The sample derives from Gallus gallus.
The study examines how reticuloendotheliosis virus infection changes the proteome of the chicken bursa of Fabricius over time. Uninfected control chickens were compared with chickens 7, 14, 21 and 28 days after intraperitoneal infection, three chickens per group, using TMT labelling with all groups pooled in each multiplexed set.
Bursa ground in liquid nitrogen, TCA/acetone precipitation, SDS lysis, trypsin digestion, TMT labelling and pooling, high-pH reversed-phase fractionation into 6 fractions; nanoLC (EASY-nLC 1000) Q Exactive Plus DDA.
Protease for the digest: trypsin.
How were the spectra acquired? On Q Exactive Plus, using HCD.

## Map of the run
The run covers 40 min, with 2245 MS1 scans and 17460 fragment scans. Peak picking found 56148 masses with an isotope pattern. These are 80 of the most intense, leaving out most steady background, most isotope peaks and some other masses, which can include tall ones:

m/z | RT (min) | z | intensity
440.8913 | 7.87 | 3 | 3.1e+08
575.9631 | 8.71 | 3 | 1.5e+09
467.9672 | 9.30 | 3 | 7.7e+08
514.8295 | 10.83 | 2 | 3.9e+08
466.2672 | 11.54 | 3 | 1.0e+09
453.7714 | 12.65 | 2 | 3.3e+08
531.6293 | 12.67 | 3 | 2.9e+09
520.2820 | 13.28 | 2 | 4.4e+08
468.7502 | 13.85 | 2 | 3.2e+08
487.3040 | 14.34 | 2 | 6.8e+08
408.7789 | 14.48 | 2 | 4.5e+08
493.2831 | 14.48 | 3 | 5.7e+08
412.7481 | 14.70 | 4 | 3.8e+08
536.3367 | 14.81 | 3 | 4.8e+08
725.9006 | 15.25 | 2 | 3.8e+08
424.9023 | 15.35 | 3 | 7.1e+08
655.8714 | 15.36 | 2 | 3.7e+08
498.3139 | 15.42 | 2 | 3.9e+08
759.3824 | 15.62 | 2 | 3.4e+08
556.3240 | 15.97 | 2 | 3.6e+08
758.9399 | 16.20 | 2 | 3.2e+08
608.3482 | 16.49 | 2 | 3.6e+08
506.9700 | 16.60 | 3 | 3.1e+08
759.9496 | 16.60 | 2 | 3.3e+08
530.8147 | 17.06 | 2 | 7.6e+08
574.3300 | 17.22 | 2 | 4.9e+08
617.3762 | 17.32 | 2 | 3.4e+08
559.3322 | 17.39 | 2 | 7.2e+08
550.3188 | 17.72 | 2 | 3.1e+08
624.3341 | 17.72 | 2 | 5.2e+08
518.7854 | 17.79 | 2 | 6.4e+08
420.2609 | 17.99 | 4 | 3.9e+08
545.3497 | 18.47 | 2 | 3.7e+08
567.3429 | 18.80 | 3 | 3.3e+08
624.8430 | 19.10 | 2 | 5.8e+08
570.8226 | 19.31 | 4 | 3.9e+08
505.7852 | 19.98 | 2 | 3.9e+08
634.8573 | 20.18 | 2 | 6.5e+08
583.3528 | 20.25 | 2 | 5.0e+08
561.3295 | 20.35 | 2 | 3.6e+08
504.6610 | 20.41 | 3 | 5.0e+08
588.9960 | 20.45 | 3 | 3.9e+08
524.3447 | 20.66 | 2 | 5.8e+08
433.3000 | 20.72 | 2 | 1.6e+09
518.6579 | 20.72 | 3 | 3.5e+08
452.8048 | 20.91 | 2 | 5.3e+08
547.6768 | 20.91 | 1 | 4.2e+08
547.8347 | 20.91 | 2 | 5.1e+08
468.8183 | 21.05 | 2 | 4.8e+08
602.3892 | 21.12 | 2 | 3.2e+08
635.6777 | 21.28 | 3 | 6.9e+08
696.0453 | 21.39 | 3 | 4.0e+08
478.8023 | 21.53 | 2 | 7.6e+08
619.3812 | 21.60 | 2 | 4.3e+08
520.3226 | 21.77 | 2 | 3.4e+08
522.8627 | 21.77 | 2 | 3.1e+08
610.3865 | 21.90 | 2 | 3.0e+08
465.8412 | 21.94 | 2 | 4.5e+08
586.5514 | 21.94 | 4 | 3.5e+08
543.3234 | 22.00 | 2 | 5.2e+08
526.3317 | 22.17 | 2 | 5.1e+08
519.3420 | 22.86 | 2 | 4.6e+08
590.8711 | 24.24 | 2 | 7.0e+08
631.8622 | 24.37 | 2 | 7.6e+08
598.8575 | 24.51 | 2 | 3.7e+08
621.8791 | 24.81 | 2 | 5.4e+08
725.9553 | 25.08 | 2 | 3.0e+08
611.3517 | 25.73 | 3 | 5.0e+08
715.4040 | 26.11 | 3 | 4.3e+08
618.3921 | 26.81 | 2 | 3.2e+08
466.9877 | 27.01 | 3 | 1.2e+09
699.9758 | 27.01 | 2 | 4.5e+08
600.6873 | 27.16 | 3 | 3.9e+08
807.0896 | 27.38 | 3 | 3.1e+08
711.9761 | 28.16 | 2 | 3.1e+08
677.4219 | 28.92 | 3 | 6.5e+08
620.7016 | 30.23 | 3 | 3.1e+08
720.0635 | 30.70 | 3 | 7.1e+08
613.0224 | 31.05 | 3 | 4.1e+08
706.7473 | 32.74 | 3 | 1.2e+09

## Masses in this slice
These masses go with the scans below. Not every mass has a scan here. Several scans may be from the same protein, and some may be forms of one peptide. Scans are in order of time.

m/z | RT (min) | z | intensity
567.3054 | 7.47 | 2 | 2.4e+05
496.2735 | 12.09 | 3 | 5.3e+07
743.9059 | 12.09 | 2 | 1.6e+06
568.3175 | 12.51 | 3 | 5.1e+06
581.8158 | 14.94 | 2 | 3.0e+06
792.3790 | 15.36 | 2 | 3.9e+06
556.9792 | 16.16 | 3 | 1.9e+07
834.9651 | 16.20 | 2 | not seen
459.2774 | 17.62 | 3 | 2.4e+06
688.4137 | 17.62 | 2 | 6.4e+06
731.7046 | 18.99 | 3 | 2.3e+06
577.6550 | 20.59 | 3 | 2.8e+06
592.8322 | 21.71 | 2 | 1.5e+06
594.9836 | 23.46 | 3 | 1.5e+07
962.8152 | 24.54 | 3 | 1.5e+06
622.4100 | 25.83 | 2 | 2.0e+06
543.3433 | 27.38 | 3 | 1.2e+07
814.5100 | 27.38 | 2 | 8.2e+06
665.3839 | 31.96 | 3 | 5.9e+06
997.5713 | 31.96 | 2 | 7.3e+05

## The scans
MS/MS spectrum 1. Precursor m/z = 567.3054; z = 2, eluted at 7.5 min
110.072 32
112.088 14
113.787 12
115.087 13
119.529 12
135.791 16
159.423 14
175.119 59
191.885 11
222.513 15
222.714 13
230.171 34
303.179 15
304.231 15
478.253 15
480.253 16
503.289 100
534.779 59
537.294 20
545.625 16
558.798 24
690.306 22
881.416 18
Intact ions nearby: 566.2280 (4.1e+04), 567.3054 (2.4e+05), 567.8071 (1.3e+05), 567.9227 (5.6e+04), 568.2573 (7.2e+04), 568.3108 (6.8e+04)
Assigned peaks: no ion series assigned
Proposed peptide: no confident match

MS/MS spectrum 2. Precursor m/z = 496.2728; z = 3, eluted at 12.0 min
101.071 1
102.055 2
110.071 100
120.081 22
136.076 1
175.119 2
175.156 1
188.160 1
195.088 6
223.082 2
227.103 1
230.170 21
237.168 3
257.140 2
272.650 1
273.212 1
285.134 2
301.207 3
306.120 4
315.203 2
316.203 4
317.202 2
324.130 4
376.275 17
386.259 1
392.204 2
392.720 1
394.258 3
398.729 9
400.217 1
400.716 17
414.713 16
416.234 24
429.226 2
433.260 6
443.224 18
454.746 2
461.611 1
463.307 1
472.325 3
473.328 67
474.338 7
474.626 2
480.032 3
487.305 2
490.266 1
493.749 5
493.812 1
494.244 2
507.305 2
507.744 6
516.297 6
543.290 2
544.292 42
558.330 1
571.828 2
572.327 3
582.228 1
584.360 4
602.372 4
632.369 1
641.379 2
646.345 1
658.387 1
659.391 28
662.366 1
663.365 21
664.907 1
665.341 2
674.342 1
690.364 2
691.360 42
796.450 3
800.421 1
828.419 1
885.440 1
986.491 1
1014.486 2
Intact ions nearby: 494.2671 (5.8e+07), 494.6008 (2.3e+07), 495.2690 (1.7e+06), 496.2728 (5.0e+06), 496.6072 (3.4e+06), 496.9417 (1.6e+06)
Assigned peaks: 376.275 y1; 473.328 y2; 237.168 y2^2+; 602.372 y3; 659.391 y4; 796.450 y5; 398.729 y5^2+; 301.207 b1; 416.234 b2; 544.292 b3; 691.360 b4; 828.419 b5; 414.713 b5^2+; 885.440 b6; 443.224 b6^2+; 1014.486 b7; 507.744 b7^2+; 584.360 y3-18; 641.379 y4-18; 273.212 a1; 516.297 a3; 663.365 a4; 800.421 a5; 986.491 a7; 490.266 precursor-18^3+; 195.088 int(HG); 227.103 int(EP); 257.140 int(FH-28); 285.134 int(FH); 306.120 int(HGE-18); 324.130 int(HGE); 101.071 imm. Q; 102.055 imm. E; 110.071 imm. H; 120.081 imm. F; 230.170 whole tag
Proposed peptide: [+229.1629]-ADQFHGEPK[+229.1629] 0.99

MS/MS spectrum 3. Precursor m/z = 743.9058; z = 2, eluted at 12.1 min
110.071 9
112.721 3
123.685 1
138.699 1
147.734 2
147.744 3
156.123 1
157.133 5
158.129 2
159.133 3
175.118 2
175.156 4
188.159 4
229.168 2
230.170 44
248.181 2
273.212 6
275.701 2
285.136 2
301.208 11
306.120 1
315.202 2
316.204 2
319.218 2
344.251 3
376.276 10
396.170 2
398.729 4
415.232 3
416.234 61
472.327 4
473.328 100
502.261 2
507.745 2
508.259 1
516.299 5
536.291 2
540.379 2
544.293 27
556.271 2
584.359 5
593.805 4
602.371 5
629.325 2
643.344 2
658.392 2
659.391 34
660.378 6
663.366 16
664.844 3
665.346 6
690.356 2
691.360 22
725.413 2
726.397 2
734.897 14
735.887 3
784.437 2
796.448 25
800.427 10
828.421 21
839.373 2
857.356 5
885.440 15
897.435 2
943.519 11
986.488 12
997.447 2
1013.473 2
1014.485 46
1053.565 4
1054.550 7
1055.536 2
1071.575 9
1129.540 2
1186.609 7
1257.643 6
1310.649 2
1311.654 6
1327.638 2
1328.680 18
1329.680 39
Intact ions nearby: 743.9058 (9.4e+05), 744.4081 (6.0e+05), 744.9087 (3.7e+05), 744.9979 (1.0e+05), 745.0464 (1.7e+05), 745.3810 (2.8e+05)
The same neutral mass as scan 2, in a different charge state and at about the same time. The peaks in common include that scan's b7, b7^2+, y1, y2, y3, y4, y5 and y5^2+.
Assigned peaks: 376.276 y1; 473.328 y2; 602.371 y3; 659.391 y4; 796.448 y5; 398.729 y5^2+; 943.519 y6; 1071.575 y7; 536.291 y7^2+; 1186.609 y8; 593.805 y8^2+; 301.208 b1; 416.234 b2; 544.293 b3; 691.360 b4; 828.421 b5; 885.440 b6; 1014.485 b7; 507.745 b7^2+; 556.271 b8^2+; 584.359 y3-18; 1053.565 y7-18; 1054.550 y7-17; 997.447 b7-17; 273.212 a1; 516.299 a3; 663.366 a4; 800.427 a5; 986.488 a7; 734.897 precursor-18^2+; 285.136 int(FH); 110.071 imm. H; 230.170 whole tag
Proposed peptide: [+229.1629]-ADQFHGEPK[+229.1629] 0.99

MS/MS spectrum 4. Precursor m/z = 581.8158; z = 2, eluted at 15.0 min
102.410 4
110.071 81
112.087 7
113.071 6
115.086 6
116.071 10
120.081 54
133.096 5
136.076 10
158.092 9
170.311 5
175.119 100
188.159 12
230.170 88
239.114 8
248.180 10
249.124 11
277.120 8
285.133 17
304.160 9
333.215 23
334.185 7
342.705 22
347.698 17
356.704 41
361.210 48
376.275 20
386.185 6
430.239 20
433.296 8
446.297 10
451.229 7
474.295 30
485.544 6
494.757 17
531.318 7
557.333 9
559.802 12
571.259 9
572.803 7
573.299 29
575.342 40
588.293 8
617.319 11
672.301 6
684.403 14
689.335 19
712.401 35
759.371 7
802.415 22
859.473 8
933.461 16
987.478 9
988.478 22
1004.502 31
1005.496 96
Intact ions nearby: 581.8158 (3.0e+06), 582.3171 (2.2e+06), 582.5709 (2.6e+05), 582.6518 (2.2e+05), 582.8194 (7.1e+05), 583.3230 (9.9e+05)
Assigned peaks: 175.119 y1; 304.160 y2; 451.229 y3; 588.293 y4; 689.335 y5; 802.415 y6; 361.210 b1; 474.295 b2; 575.342 b3; 712.401 b4; 356.704 b4^2+; 859.473 b5; 430.239 b5^2+; 494.757 b6^2+; 158.092 y1-17; 571.259 y4-17; 672.301 y5-17; 557.333 b3-18; 347.698 b4-18^2+; 333.215 a1; 446.297 a2; 684.403 a4; 572.803 precursor-18^2+; 573.299 precursor-17^2+; 239.114 int(TH); 249.124 int(FE-28); 277.120 int(FE); 285.133 int(HF); 386.185 int(THF); 110.071 imm. H; 112.087 imm. R-17; 120.081 imm. F; 230.170 whole tag
Proposed peptide: [+229.1629]-MITHFER 0.99

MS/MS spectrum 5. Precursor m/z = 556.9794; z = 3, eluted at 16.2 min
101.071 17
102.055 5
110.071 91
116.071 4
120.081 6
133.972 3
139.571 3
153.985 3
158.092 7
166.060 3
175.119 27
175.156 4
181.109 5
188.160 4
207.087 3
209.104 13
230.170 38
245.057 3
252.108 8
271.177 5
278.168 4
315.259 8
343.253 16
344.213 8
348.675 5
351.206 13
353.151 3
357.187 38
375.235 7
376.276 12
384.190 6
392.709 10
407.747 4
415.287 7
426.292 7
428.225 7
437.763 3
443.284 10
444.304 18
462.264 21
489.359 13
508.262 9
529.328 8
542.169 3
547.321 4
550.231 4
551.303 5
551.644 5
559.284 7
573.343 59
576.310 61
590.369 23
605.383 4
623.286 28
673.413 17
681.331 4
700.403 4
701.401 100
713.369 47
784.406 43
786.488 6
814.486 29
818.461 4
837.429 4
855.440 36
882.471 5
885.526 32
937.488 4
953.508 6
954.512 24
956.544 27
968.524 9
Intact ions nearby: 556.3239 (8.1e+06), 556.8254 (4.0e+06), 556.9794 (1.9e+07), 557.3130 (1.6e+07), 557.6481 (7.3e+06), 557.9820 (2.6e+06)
Assigned peaks: 175.119 y1; 375.235 y3; 462.264 y4; 576.310 y5; 713.369 y6; 357.187 y6^2+; 784.406 y7; 392.709 y7^2+; 855.440 y8; 428.225 y8^2+; 968.524 y9; 343.253 b1; 444.304 b2; 573.343 b3; 701.401 b4; 814.486 b5; 885.526 b6; 158.092 y1-17; 271.177 y2-17; 559.284 y5-17; 348.675 y6-17^2+; 384.190 y7-17^2+; 837.429 y8-18; 426.292 b2-18; 315.259 a1; 786.488 a5; 551.303 precursor-17^3+; 181.109 int(AH-28); 209.104 int(AH); 252.108 int(HN); 101.071 imm. Q; 102.055 imm. E; 110.071 imm. H; 230.170 whole tag
Proposed peptide: [+229.1629]-ITEQLAAHNSSLR 0.99

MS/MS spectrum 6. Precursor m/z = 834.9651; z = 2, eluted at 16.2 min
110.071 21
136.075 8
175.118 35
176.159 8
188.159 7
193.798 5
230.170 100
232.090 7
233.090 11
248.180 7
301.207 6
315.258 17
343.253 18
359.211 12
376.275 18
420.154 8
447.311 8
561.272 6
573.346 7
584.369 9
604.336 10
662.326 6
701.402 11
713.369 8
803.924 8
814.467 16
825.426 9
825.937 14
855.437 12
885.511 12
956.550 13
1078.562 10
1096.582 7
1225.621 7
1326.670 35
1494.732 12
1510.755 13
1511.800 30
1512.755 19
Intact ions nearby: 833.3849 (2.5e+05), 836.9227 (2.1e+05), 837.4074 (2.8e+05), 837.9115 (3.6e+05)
Same neutral mass as scan 5, at another charge and at about the same time. Shared peaks include that scan's b1, b3, b4, b6, y1, y6 and y8.
Assigned peaks: 175.118 y1; 713.369 y6; 855.437 y8; 1096.582 y10; 1225.621 y11; 1326.670 y12; 343.253 b1; 573.346 b3; 701.402 b4; 885.511 b6; 956.550 b7; 604.336 b9^2+; 1078.562 y10-18; 315.258 a1; 110.071 imm. H; 230.170 whole tag
Proposed peptide: [+229.1629]-ITEQLAAHNSSLR 0.99

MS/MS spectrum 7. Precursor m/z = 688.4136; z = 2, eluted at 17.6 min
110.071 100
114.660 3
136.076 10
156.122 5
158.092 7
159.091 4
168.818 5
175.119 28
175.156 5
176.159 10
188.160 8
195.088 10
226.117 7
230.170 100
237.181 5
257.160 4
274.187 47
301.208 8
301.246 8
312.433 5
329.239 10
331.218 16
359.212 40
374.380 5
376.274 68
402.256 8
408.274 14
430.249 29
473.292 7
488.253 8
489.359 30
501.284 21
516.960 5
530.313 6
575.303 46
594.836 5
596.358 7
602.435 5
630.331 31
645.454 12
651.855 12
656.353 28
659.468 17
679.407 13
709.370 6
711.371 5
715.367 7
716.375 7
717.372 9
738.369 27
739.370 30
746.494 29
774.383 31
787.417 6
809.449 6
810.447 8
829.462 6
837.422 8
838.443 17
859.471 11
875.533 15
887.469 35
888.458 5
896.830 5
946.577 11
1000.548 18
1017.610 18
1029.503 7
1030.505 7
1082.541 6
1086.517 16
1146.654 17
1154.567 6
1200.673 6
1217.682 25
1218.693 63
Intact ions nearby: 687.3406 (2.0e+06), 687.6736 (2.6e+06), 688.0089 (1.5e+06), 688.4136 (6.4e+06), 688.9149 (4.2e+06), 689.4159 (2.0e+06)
Assigned peaks: 376.274 y1; 489.359 y2; 602.435 y3; 659.468 y4; 746.494 y5; 875.533 y6; 946.577 y7; 1017.610 y8; 359.212 b1; 430.249 b2; 501.284 b3; 630.331 b4; 717.372 b5; 774.383 b6; 887.469 b7; 1000.548 b8; 331.218 a1; 402.256 a2; 473.292 a3; 859.471 a7; 679.407 precursor-18^2+; 230.170 whole tag
Proposed peptide: [+229.1629]-EAAESGIIK[+229.1629] 0.99

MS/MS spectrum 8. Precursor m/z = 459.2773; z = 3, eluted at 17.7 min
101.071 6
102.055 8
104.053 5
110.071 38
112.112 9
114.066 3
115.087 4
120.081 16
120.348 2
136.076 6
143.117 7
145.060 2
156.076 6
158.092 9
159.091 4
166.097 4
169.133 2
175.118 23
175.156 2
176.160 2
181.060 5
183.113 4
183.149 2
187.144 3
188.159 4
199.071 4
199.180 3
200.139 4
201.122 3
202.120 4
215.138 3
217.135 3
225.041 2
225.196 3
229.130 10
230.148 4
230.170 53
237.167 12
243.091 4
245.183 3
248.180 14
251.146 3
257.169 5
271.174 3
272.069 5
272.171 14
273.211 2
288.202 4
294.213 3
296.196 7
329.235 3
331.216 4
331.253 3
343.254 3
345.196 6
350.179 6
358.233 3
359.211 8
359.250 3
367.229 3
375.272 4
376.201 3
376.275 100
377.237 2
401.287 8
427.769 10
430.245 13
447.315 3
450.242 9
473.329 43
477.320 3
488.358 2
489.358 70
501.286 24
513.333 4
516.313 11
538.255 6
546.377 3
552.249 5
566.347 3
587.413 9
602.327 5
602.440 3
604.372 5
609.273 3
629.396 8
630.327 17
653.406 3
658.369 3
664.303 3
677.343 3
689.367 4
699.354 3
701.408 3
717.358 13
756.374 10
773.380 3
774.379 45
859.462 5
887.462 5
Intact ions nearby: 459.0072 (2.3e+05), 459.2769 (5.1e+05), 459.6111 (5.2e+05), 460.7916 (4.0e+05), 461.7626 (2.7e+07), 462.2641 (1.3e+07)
The same neutral mass as scan 7, at another charge and at about the same time. Recurring here: scan 7's b3, b4, b5, b6, b7, y1, y2 and y3.
Assigned peaks: 376.275 y1; 489.358 y2; 245.183 y2^2+; 602.440 y3; 359.211 b1; 430.245 b2; 501.286 b3; 630.327 b4; 717.358 b5; 774.379 b6; 887.462 b7; 359.250 y1-17; 699.354 b5-18; 756.374 b6-18; 331.216 a1; 689.367 a5; 859.462 a7; 102.055 imm. E; 230.170 whole tag
Proposed peptide: [+229.1629]-EAAESGIIK[+229.1629] 0.99

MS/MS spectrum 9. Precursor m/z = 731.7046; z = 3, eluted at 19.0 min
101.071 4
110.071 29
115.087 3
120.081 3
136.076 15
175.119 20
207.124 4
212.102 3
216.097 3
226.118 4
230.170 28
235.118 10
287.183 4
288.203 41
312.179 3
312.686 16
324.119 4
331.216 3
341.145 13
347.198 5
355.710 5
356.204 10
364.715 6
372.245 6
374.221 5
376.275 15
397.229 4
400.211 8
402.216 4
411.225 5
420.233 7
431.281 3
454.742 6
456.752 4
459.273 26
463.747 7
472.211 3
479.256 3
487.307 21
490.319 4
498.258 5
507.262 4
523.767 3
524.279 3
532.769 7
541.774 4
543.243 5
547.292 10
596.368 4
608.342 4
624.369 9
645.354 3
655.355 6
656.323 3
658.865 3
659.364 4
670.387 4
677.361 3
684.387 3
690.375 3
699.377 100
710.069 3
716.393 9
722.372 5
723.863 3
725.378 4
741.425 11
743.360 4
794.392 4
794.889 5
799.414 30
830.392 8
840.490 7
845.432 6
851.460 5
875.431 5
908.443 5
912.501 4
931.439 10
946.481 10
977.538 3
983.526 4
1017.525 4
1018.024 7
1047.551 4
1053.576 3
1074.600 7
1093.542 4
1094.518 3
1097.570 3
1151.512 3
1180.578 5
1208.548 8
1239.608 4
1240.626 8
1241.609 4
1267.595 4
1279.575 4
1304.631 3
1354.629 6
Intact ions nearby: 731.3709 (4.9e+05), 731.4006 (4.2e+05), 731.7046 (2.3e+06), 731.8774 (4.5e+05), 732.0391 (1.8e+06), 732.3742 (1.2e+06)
Assigned peaks: 175.119 y1; 288.203 y2; 645.354 y5; 716.393 y6; 845.432 y7; 946.481 y8; 1093.542 y9; 1180.578 y10; 1354.629 y12; 374.221 b2; 487.307 b3; 624.369 b4; 312.686 b4^2+; 356.204 b5^2+; 420.233 b6^2+; 463.747 b7^2+; 507.262 b8^2+; 347.198 b5-18^2+; 411.225 b6-18^2+; 454.742 b7-18^2+; 498.258 b8-18^2+; 541.774 b9-18^2+; 830.392 b14-18^2+; 596.368 a4; 216.097 int(SQ); 101.071 imm. Q; 110.071 imm. H; 120.081 imm. F; 230.170 whole tag
Proposed peptide: [+229.1629]-GSIHSQSSSFTEAEIDIR 0.99
Likely also present: [+229.1629]-AASPQDLAGGYTSSLAC[+57.0215]HR (3+), giving 312.179 y2; 372.245 b2; 459.273 b3; 543.243 y4; 656.323 y5; 684.387 b5; 743.360 y6; 799.414 b6; 912.501 b7; 931.439 y8; 983.526 b8; 1097.570 b10; 1208.548 y11; 1279.575 y12

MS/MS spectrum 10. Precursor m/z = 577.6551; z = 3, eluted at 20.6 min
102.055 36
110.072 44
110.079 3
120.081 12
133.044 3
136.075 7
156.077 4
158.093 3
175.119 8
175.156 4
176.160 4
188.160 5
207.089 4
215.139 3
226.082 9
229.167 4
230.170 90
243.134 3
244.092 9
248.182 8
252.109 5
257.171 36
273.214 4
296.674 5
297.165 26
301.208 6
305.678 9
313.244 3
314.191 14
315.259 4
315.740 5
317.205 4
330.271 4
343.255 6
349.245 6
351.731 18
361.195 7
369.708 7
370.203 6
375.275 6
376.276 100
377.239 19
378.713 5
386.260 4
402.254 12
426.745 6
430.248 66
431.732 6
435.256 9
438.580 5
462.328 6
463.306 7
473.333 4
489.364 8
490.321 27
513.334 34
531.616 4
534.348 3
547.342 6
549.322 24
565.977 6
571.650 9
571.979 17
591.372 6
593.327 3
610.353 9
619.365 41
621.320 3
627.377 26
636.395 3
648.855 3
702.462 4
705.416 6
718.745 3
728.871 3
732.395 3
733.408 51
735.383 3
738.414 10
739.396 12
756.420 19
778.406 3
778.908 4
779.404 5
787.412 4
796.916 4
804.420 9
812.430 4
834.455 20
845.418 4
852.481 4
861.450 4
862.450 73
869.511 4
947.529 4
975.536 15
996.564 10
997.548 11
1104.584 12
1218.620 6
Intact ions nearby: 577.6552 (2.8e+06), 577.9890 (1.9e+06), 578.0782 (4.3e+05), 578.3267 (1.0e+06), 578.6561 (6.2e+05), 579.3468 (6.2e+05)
Assigned peaks: 376.276 y1; 513.334 y2; 257.171 y2^2+; 627.377 y3; 314.191 y3^2+; 756.420 y4; 378.713 y4^2+; 869.511 y5; 435.256 y5^2+; 621.320 y8^2+; 377.239 b1; 490.321 b2; 619.365 b3; 733.408 b4; 862.450 b5; 975.536 b6; 1104.584 b7; 1218.620 b8; 610.353 y3-17; 305.678 y3-17^2+; 738.414 y4-18; 739.396 y4-17; 369.708 y4-18^2+; 370.203 y4-17^2+; 852.481 y5-17; 426.745 y5-17^2+; 845.418 b5-17; 349.245 a1; 462.328 a2; 591.372 a3; 705.416 a4; 834.455 a5; 571.650 precursor-18^3+; 571.979 precursor-17^3+; 215.139 int(IE-28); 226.082 int(EN-18); 243.134 int(IE); 244.092 int(EN); 252.109 int(NH); 102.055 imm. E; 110.072 imm. H; 120.081 imm. F; 230.170 whole tag
Proposed peptide: [+229.1629]-FIENELENHK[+229.1629] 0.99

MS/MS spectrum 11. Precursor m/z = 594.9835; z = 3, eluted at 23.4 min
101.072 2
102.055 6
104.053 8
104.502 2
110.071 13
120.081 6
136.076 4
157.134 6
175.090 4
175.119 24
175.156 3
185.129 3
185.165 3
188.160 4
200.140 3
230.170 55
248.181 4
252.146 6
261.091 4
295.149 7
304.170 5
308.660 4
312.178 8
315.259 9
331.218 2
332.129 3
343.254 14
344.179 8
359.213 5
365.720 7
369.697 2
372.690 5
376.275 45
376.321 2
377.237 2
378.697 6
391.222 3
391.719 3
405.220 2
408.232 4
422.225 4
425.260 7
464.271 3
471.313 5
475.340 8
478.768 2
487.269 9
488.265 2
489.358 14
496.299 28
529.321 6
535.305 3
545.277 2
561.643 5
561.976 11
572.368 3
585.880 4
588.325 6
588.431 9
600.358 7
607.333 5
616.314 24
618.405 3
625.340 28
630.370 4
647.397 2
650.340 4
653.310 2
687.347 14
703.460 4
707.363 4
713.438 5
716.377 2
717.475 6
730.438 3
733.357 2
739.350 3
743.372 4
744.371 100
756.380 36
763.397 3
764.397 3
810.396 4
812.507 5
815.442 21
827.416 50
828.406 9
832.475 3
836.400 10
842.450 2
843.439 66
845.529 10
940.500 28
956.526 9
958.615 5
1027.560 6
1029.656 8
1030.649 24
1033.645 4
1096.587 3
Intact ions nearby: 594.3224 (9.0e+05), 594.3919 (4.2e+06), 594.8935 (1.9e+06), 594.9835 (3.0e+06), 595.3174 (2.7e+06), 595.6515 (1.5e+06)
Assigned peaks: 175.119 y1; 312.178 y2; 425.260 y3; 496.299 y4; 625.340 y5; 756.380 y6; 378.697 y6^2+; 827.416 y7; 940.500 y8; 1096.587 y10; 359.213 b1; 487.269 b2; 616.314 b3; 687.347 b4; 744.371 b5; 843.439 b6; 956.526 b7; 1027.560 b8; 295.149 y2-17; 408.232 y3-17; 607.333 y5-18; 304.170 y5-18^2+; 739.350 y6-17; 810.396 y7-17; 331.218 a1; 588.325 a3; 716.377 a5; 815.442 a6; 157.134 int(LA-28); 185.129 int(LA); 261.091 int(ME); 332.129 int(AME); 101.072 imm. Q; 102.055 imm. E; 104.053 imm. M; 110.071 imm. H; 230.170 whole tag
Proposed peptide: [+229.1629]-EQEAGVLAMEALHR 0.99

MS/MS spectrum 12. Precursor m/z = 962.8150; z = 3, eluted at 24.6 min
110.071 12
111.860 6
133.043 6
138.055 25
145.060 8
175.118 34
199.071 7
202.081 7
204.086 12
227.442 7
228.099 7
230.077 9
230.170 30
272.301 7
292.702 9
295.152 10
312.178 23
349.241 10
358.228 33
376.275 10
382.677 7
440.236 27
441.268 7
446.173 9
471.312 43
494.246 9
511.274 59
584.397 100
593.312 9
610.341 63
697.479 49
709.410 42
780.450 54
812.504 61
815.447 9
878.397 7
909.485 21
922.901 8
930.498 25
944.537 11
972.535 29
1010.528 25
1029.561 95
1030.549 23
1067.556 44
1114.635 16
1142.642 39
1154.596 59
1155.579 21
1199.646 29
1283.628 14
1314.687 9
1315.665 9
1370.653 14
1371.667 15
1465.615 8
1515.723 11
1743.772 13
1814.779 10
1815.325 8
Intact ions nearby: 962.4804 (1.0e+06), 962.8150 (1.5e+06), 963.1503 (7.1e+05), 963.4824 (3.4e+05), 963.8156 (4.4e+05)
Assigned peaks: 175.118 y1; 312.178 y2; 440.236 y3; 511.274 y4; 610.341 y5; 709.410 y6; 780.450 y7; 909.485 y8; 1010.528 y9; 1067.556 y10; 1154.596 y11; 1283.628 y12; 1370.653 y13; 1743.772 y18; 358.228 b1; 471.312 b2; 584.397 b3; 697.479 b4; 812.504 b5; 972.535 b6; 1029.561 b7; 1142.642 b8; 1314.687 b10; 295.152 y2-17; 494.246 y4-17; 593.312 y5-17; 944.537 a6; 145.060 int(GS); 202.081 int(GGS); 230.077 int(GN[+0.9840]G); 446.173 int(LDC[+57.0215]G); 110.071 imm. H; 133.043 imm. C(cam); 230.170 whole tag; 1371.667 y13 isotope
Proposed peptide: [+229.1629]-QLLLDC[+57.0215]GLGN[+0.9840]GGSSESGTEAVVAQHR at M+1 0.90

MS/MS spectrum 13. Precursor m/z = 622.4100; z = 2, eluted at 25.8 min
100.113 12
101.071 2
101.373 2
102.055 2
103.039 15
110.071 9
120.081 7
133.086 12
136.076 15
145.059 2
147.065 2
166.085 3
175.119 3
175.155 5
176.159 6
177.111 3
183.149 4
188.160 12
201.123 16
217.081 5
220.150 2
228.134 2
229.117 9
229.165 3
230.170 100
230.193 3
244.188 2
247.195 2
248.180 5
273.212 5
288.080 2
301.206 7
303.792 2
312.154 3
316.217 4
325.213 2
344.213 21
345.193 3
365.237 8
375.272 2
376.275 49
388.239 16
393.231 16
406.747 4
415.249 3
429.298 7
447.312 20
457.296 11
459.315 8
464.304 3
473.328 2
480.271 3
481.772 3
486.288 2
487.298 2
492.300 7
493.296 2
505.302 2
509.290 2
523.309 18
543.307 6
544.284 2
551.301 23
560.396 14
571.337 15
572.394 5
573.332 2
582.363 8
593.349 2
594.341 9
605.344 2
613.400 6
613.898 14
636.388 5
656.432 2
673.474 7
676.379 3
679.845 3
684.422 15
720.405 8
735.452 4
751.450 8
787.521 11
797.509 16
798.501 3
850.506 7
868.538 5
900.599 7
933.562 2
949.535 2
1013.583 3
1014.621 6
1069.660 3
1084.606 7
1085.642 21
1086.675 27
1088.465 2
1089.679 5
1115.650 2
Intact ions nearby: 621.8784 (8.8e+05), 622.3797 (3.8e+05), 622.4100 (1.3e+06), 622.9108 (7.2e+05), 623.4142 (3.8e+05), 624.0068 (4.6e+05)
Assigned peaks: 376.275 y1; 447.312 y2; 560.396 y3; 673.474 y4; 787.521 y5; 900.599 y6; 344.213 b1; 457.296 b2; 571.337 b3; 684.422 b4; 797.509 b5; 868.538 b6; 316.217 a1; 429.298 a2; 613.400 precursor-18^2+; 613.898 precursor-17^2+; 230.170 whole tag
Proposed peptide: [+229.1629]-NLNLLAK[+229.1629] 0.90

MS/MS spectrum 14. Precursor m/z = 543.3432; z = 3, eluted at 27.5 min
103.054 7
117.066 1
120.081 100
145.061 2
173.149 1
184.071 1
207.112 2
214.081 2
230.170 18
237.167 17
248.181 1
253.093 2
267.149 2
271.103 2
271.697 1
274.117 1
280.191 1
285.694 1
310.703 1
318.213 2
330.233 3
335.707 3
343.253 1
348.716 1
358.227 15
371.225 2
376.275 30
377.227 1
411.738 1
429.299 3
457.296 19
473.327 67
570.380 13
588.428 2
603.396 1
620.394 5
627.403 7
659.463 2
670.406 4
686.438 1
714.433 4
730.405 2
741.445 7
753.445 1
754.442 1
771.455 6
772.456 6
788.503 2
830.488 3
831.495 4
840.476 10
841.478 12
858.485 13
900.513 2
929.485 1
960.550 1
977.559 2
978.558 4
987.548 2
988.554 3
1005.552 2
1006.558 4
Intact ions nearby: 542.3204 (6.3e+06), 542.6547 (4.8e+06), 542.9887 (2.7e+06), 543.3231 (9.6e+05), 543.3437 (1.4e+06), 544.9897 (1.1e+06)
Assigned peaks: 376.275 y1; 588.428 y3; 659.463 y4; 330.233 y4^2+; 788.503 y5; 343.253 b1; 670.406 b5; 741.445 b6; 230.170 whole tag
Proposed peptide: [+229.1629]-IAAGQAVEAIVK[+229.1629] 0.90
Likely also present: [+229.1629]-QVIGSGSFFPK[+229.1629] (3+), giving 457.296 b2; 473.327 y2; 570.380 b3; 620.394 y3; 627.403 b4; 714.433 b5; 771.455 b6; 858.485 b7; 1005.552 b8

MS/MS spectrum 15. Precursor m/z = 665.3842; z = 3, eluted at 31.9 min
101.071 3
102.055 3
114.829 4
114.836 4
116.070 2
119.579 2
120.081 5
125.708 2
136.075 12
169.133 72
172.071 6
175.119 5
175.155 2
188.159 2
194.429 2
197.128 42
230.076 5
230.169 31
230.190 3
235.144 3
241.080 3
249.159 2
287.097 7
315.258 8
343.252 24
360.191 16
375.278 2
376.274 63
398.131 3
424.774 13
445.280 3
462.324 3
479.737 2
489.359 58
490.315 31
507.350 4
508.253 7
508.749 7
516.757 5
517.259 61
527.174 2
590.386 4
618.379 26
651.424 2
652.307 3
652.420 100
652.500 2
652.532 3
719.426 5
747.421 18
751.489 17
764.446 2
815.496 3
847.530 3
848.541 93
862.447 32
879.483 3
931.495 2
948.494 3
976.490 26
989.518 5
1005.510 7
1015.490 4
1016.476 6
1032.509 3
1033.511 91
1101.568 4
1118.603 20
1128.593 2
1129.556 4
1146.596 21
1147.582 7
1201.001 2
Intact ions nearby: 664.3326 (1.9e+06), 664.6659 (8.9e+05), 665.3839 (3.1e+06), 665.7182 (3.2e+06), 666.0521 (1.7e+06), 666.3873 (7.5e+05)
Assigned peaks: 376.274 y1; 489.359 y2; 652.420 y3; 751.489 y4; 848.541 y5; 424.774 y5^2+; 343.252 b1; 618.379 b3; 747.421 b4; 862.447 b5; 976.490 b6; 1033.511 b7; 1146.596 b8; 1016.476 b7-17; 1128.593 b8-18; 315.258 a1; 462.324 a2; 590.386 a3; 719.426 a4; 948.494 a6; 1005.510 a7; 1118.603 a8; 169.133 int(PV-28); 172.071 int(NG); 197.128 int(PV); 230.076 int(DN); 287.097 int(DNG); 360.191 int(PVY); 101.071 imm. Q; 102.055 imm. E; 120.081 imm. F; 136.075 imm. Y; 230.169 whole tag
Proposed peptide: [+229.1629]-LFQEDNGLPVYLK[+229.1629] 0.99

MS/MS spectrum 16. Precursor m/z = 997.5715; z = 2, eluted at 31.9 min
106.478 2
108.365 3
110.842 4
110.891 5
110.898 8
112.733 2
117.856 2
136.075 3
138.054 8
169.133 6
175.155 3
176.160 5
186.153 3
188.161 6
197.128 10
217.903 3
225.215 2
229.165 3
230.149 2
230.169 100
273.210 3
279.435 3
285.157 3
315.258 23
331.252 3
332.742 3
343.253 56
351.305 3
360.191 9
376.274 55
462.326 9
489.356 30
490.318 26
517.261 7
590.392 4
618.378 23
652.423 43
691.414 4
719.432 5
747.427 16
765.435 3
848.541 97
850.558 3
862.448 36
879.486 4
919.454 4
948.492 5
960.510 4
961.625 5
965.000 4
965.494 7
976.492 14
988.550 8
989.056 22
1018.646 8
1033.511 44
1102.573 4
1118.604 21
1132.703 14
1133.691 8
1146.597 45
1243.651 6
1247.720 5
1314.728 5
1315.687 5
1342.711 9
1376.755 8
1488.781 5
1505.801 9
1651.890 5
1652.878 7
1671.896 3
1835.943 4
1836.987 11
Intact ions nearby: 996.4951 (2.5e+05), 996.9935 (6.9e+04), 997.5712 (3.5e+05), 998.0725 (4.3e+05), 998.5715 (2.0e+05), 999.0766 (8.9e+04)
The same neutral mass as scan 15, in a different charge state and at about the same time. Shared peaks include that scan's b5, b6, b7, b8, y1, y2, y3 and y5.
Assigned peaks: 376.274 y1; 489.356 y2; 652.423 y3; 848.541 y5; 961.625 y6; 1018.646 y7; 1132.703 y8; 1247.720 y9; 1376.755 y10; 1651.890 y12; 343.253 b1; 490.318 b2; 618.378 b3; 747.427 b4; 862.448 b5; 976.492 b6; 1033.511 b7; 1146.597 b8; 1243.651 b9; 1342.711 b10; 1505.801 b11; 315.258 a1; 462.326 a2; 590.392 a3; 948.492 a6; 1118.604 a8; 1314.728 a10; 988.550 precursor-18^2+; 989.056 precursor-17^2+; 169.133 int(PV-28); 197.128 int(PV); 285.157 int(NGL); 360.191 int(PVY); 136.075 imm. Y; 230.169 whole tag
Proposed peptide: [+229.1629]-LFQEDNGLPVYLK[+229.1629] 0.99

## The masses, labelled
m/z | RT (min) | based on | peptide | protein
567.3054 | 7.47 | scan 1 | unknown | -
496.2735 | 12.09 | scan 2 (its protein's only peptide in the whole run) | [+229.1629]-ADQFHGEPK[+229.1629] | NUDT1 (rests on one peptide)
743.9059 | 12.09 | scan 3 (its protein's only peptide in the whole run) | [+229.1629]-ADQFHGEPK[+229.1629] | NUDT1 (rests on one peptide)
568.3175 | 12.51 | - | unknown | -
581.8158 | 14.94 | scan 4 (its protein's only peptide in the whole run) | [+229.1629]-MITHFER | TMEM87B (rests on one peptide)
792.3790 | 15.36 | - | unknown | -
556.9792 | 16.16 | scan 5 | [+229.1629]-ITEQLAAHNSSLR | BTAF1
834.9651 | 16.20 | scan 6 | [+229.1629]-ITEQLAAHNSSLR | BTAF1
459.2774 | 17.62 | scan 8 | [+229.1629]-EAAESGIIK[+229.1629] | MON2
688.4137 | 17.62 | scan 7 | [+229.1629]-EAAESGIIK[+229.1629] | MON2
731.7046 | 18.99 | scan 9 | [+229.1629]-GSIHSQSSSFTEAEIDIR | MON2
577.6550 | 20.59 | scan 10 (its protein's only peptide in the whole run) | [+229.1629]-FIENELENHK[+229.1629] | HDX (rests on one peptide)
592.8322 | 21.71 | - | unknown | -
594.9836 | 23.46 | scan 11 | [+229.1629]-EQEAGVLAMEALHR | BTAF1
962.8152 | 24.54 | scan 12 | [+229.1629]-QLLLDC[+57.0215]GLGN[+0.9840]GGSSESGTEAVVAQHR at M+1 | BTAF1
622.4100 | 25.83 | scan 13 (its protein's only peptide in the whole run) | [+229.1629]-NLNLLAK[+229.1629] | FYCO1 (rests on one peptide)
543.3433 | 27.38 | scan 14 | [+229.1629]-IAAGQAVEAIVK[+229.1629] | BTAF1
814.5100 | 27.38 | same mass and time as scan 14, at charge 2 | [+229.1629]-IAAGQAVEAIVK[+229.1629] | BTAF1
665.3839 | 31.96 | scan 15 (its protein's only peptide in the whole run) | [+229.1629]-LFQEDNGLPVYLK[+229.1629] | COX7A2 (rests on one peptide)
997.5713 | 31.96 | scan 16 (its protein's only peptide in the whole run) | [+229.1629]-LFQEDNGLPVYLK[+229.1629] | COX7A2 (rests on one peptide)

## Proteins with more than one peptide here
- Scans 5, 6, 11, 12 and 14: 4 peptides of B-TFIID TATA-box binding protein associated factor 1 (BTAF1, A0A1D5P1T4). These scans cover residues 60-71, 1474-1487, 1589-1601 and 1614-1639 of its 1843 residues.
- Scans 7, 8 and 9: 2 peptides of Protein MON2 homolog (MON2, A0A8V0YIJ1). These scans cover residues 37-45 and 1559-1576 of its 1720 residues.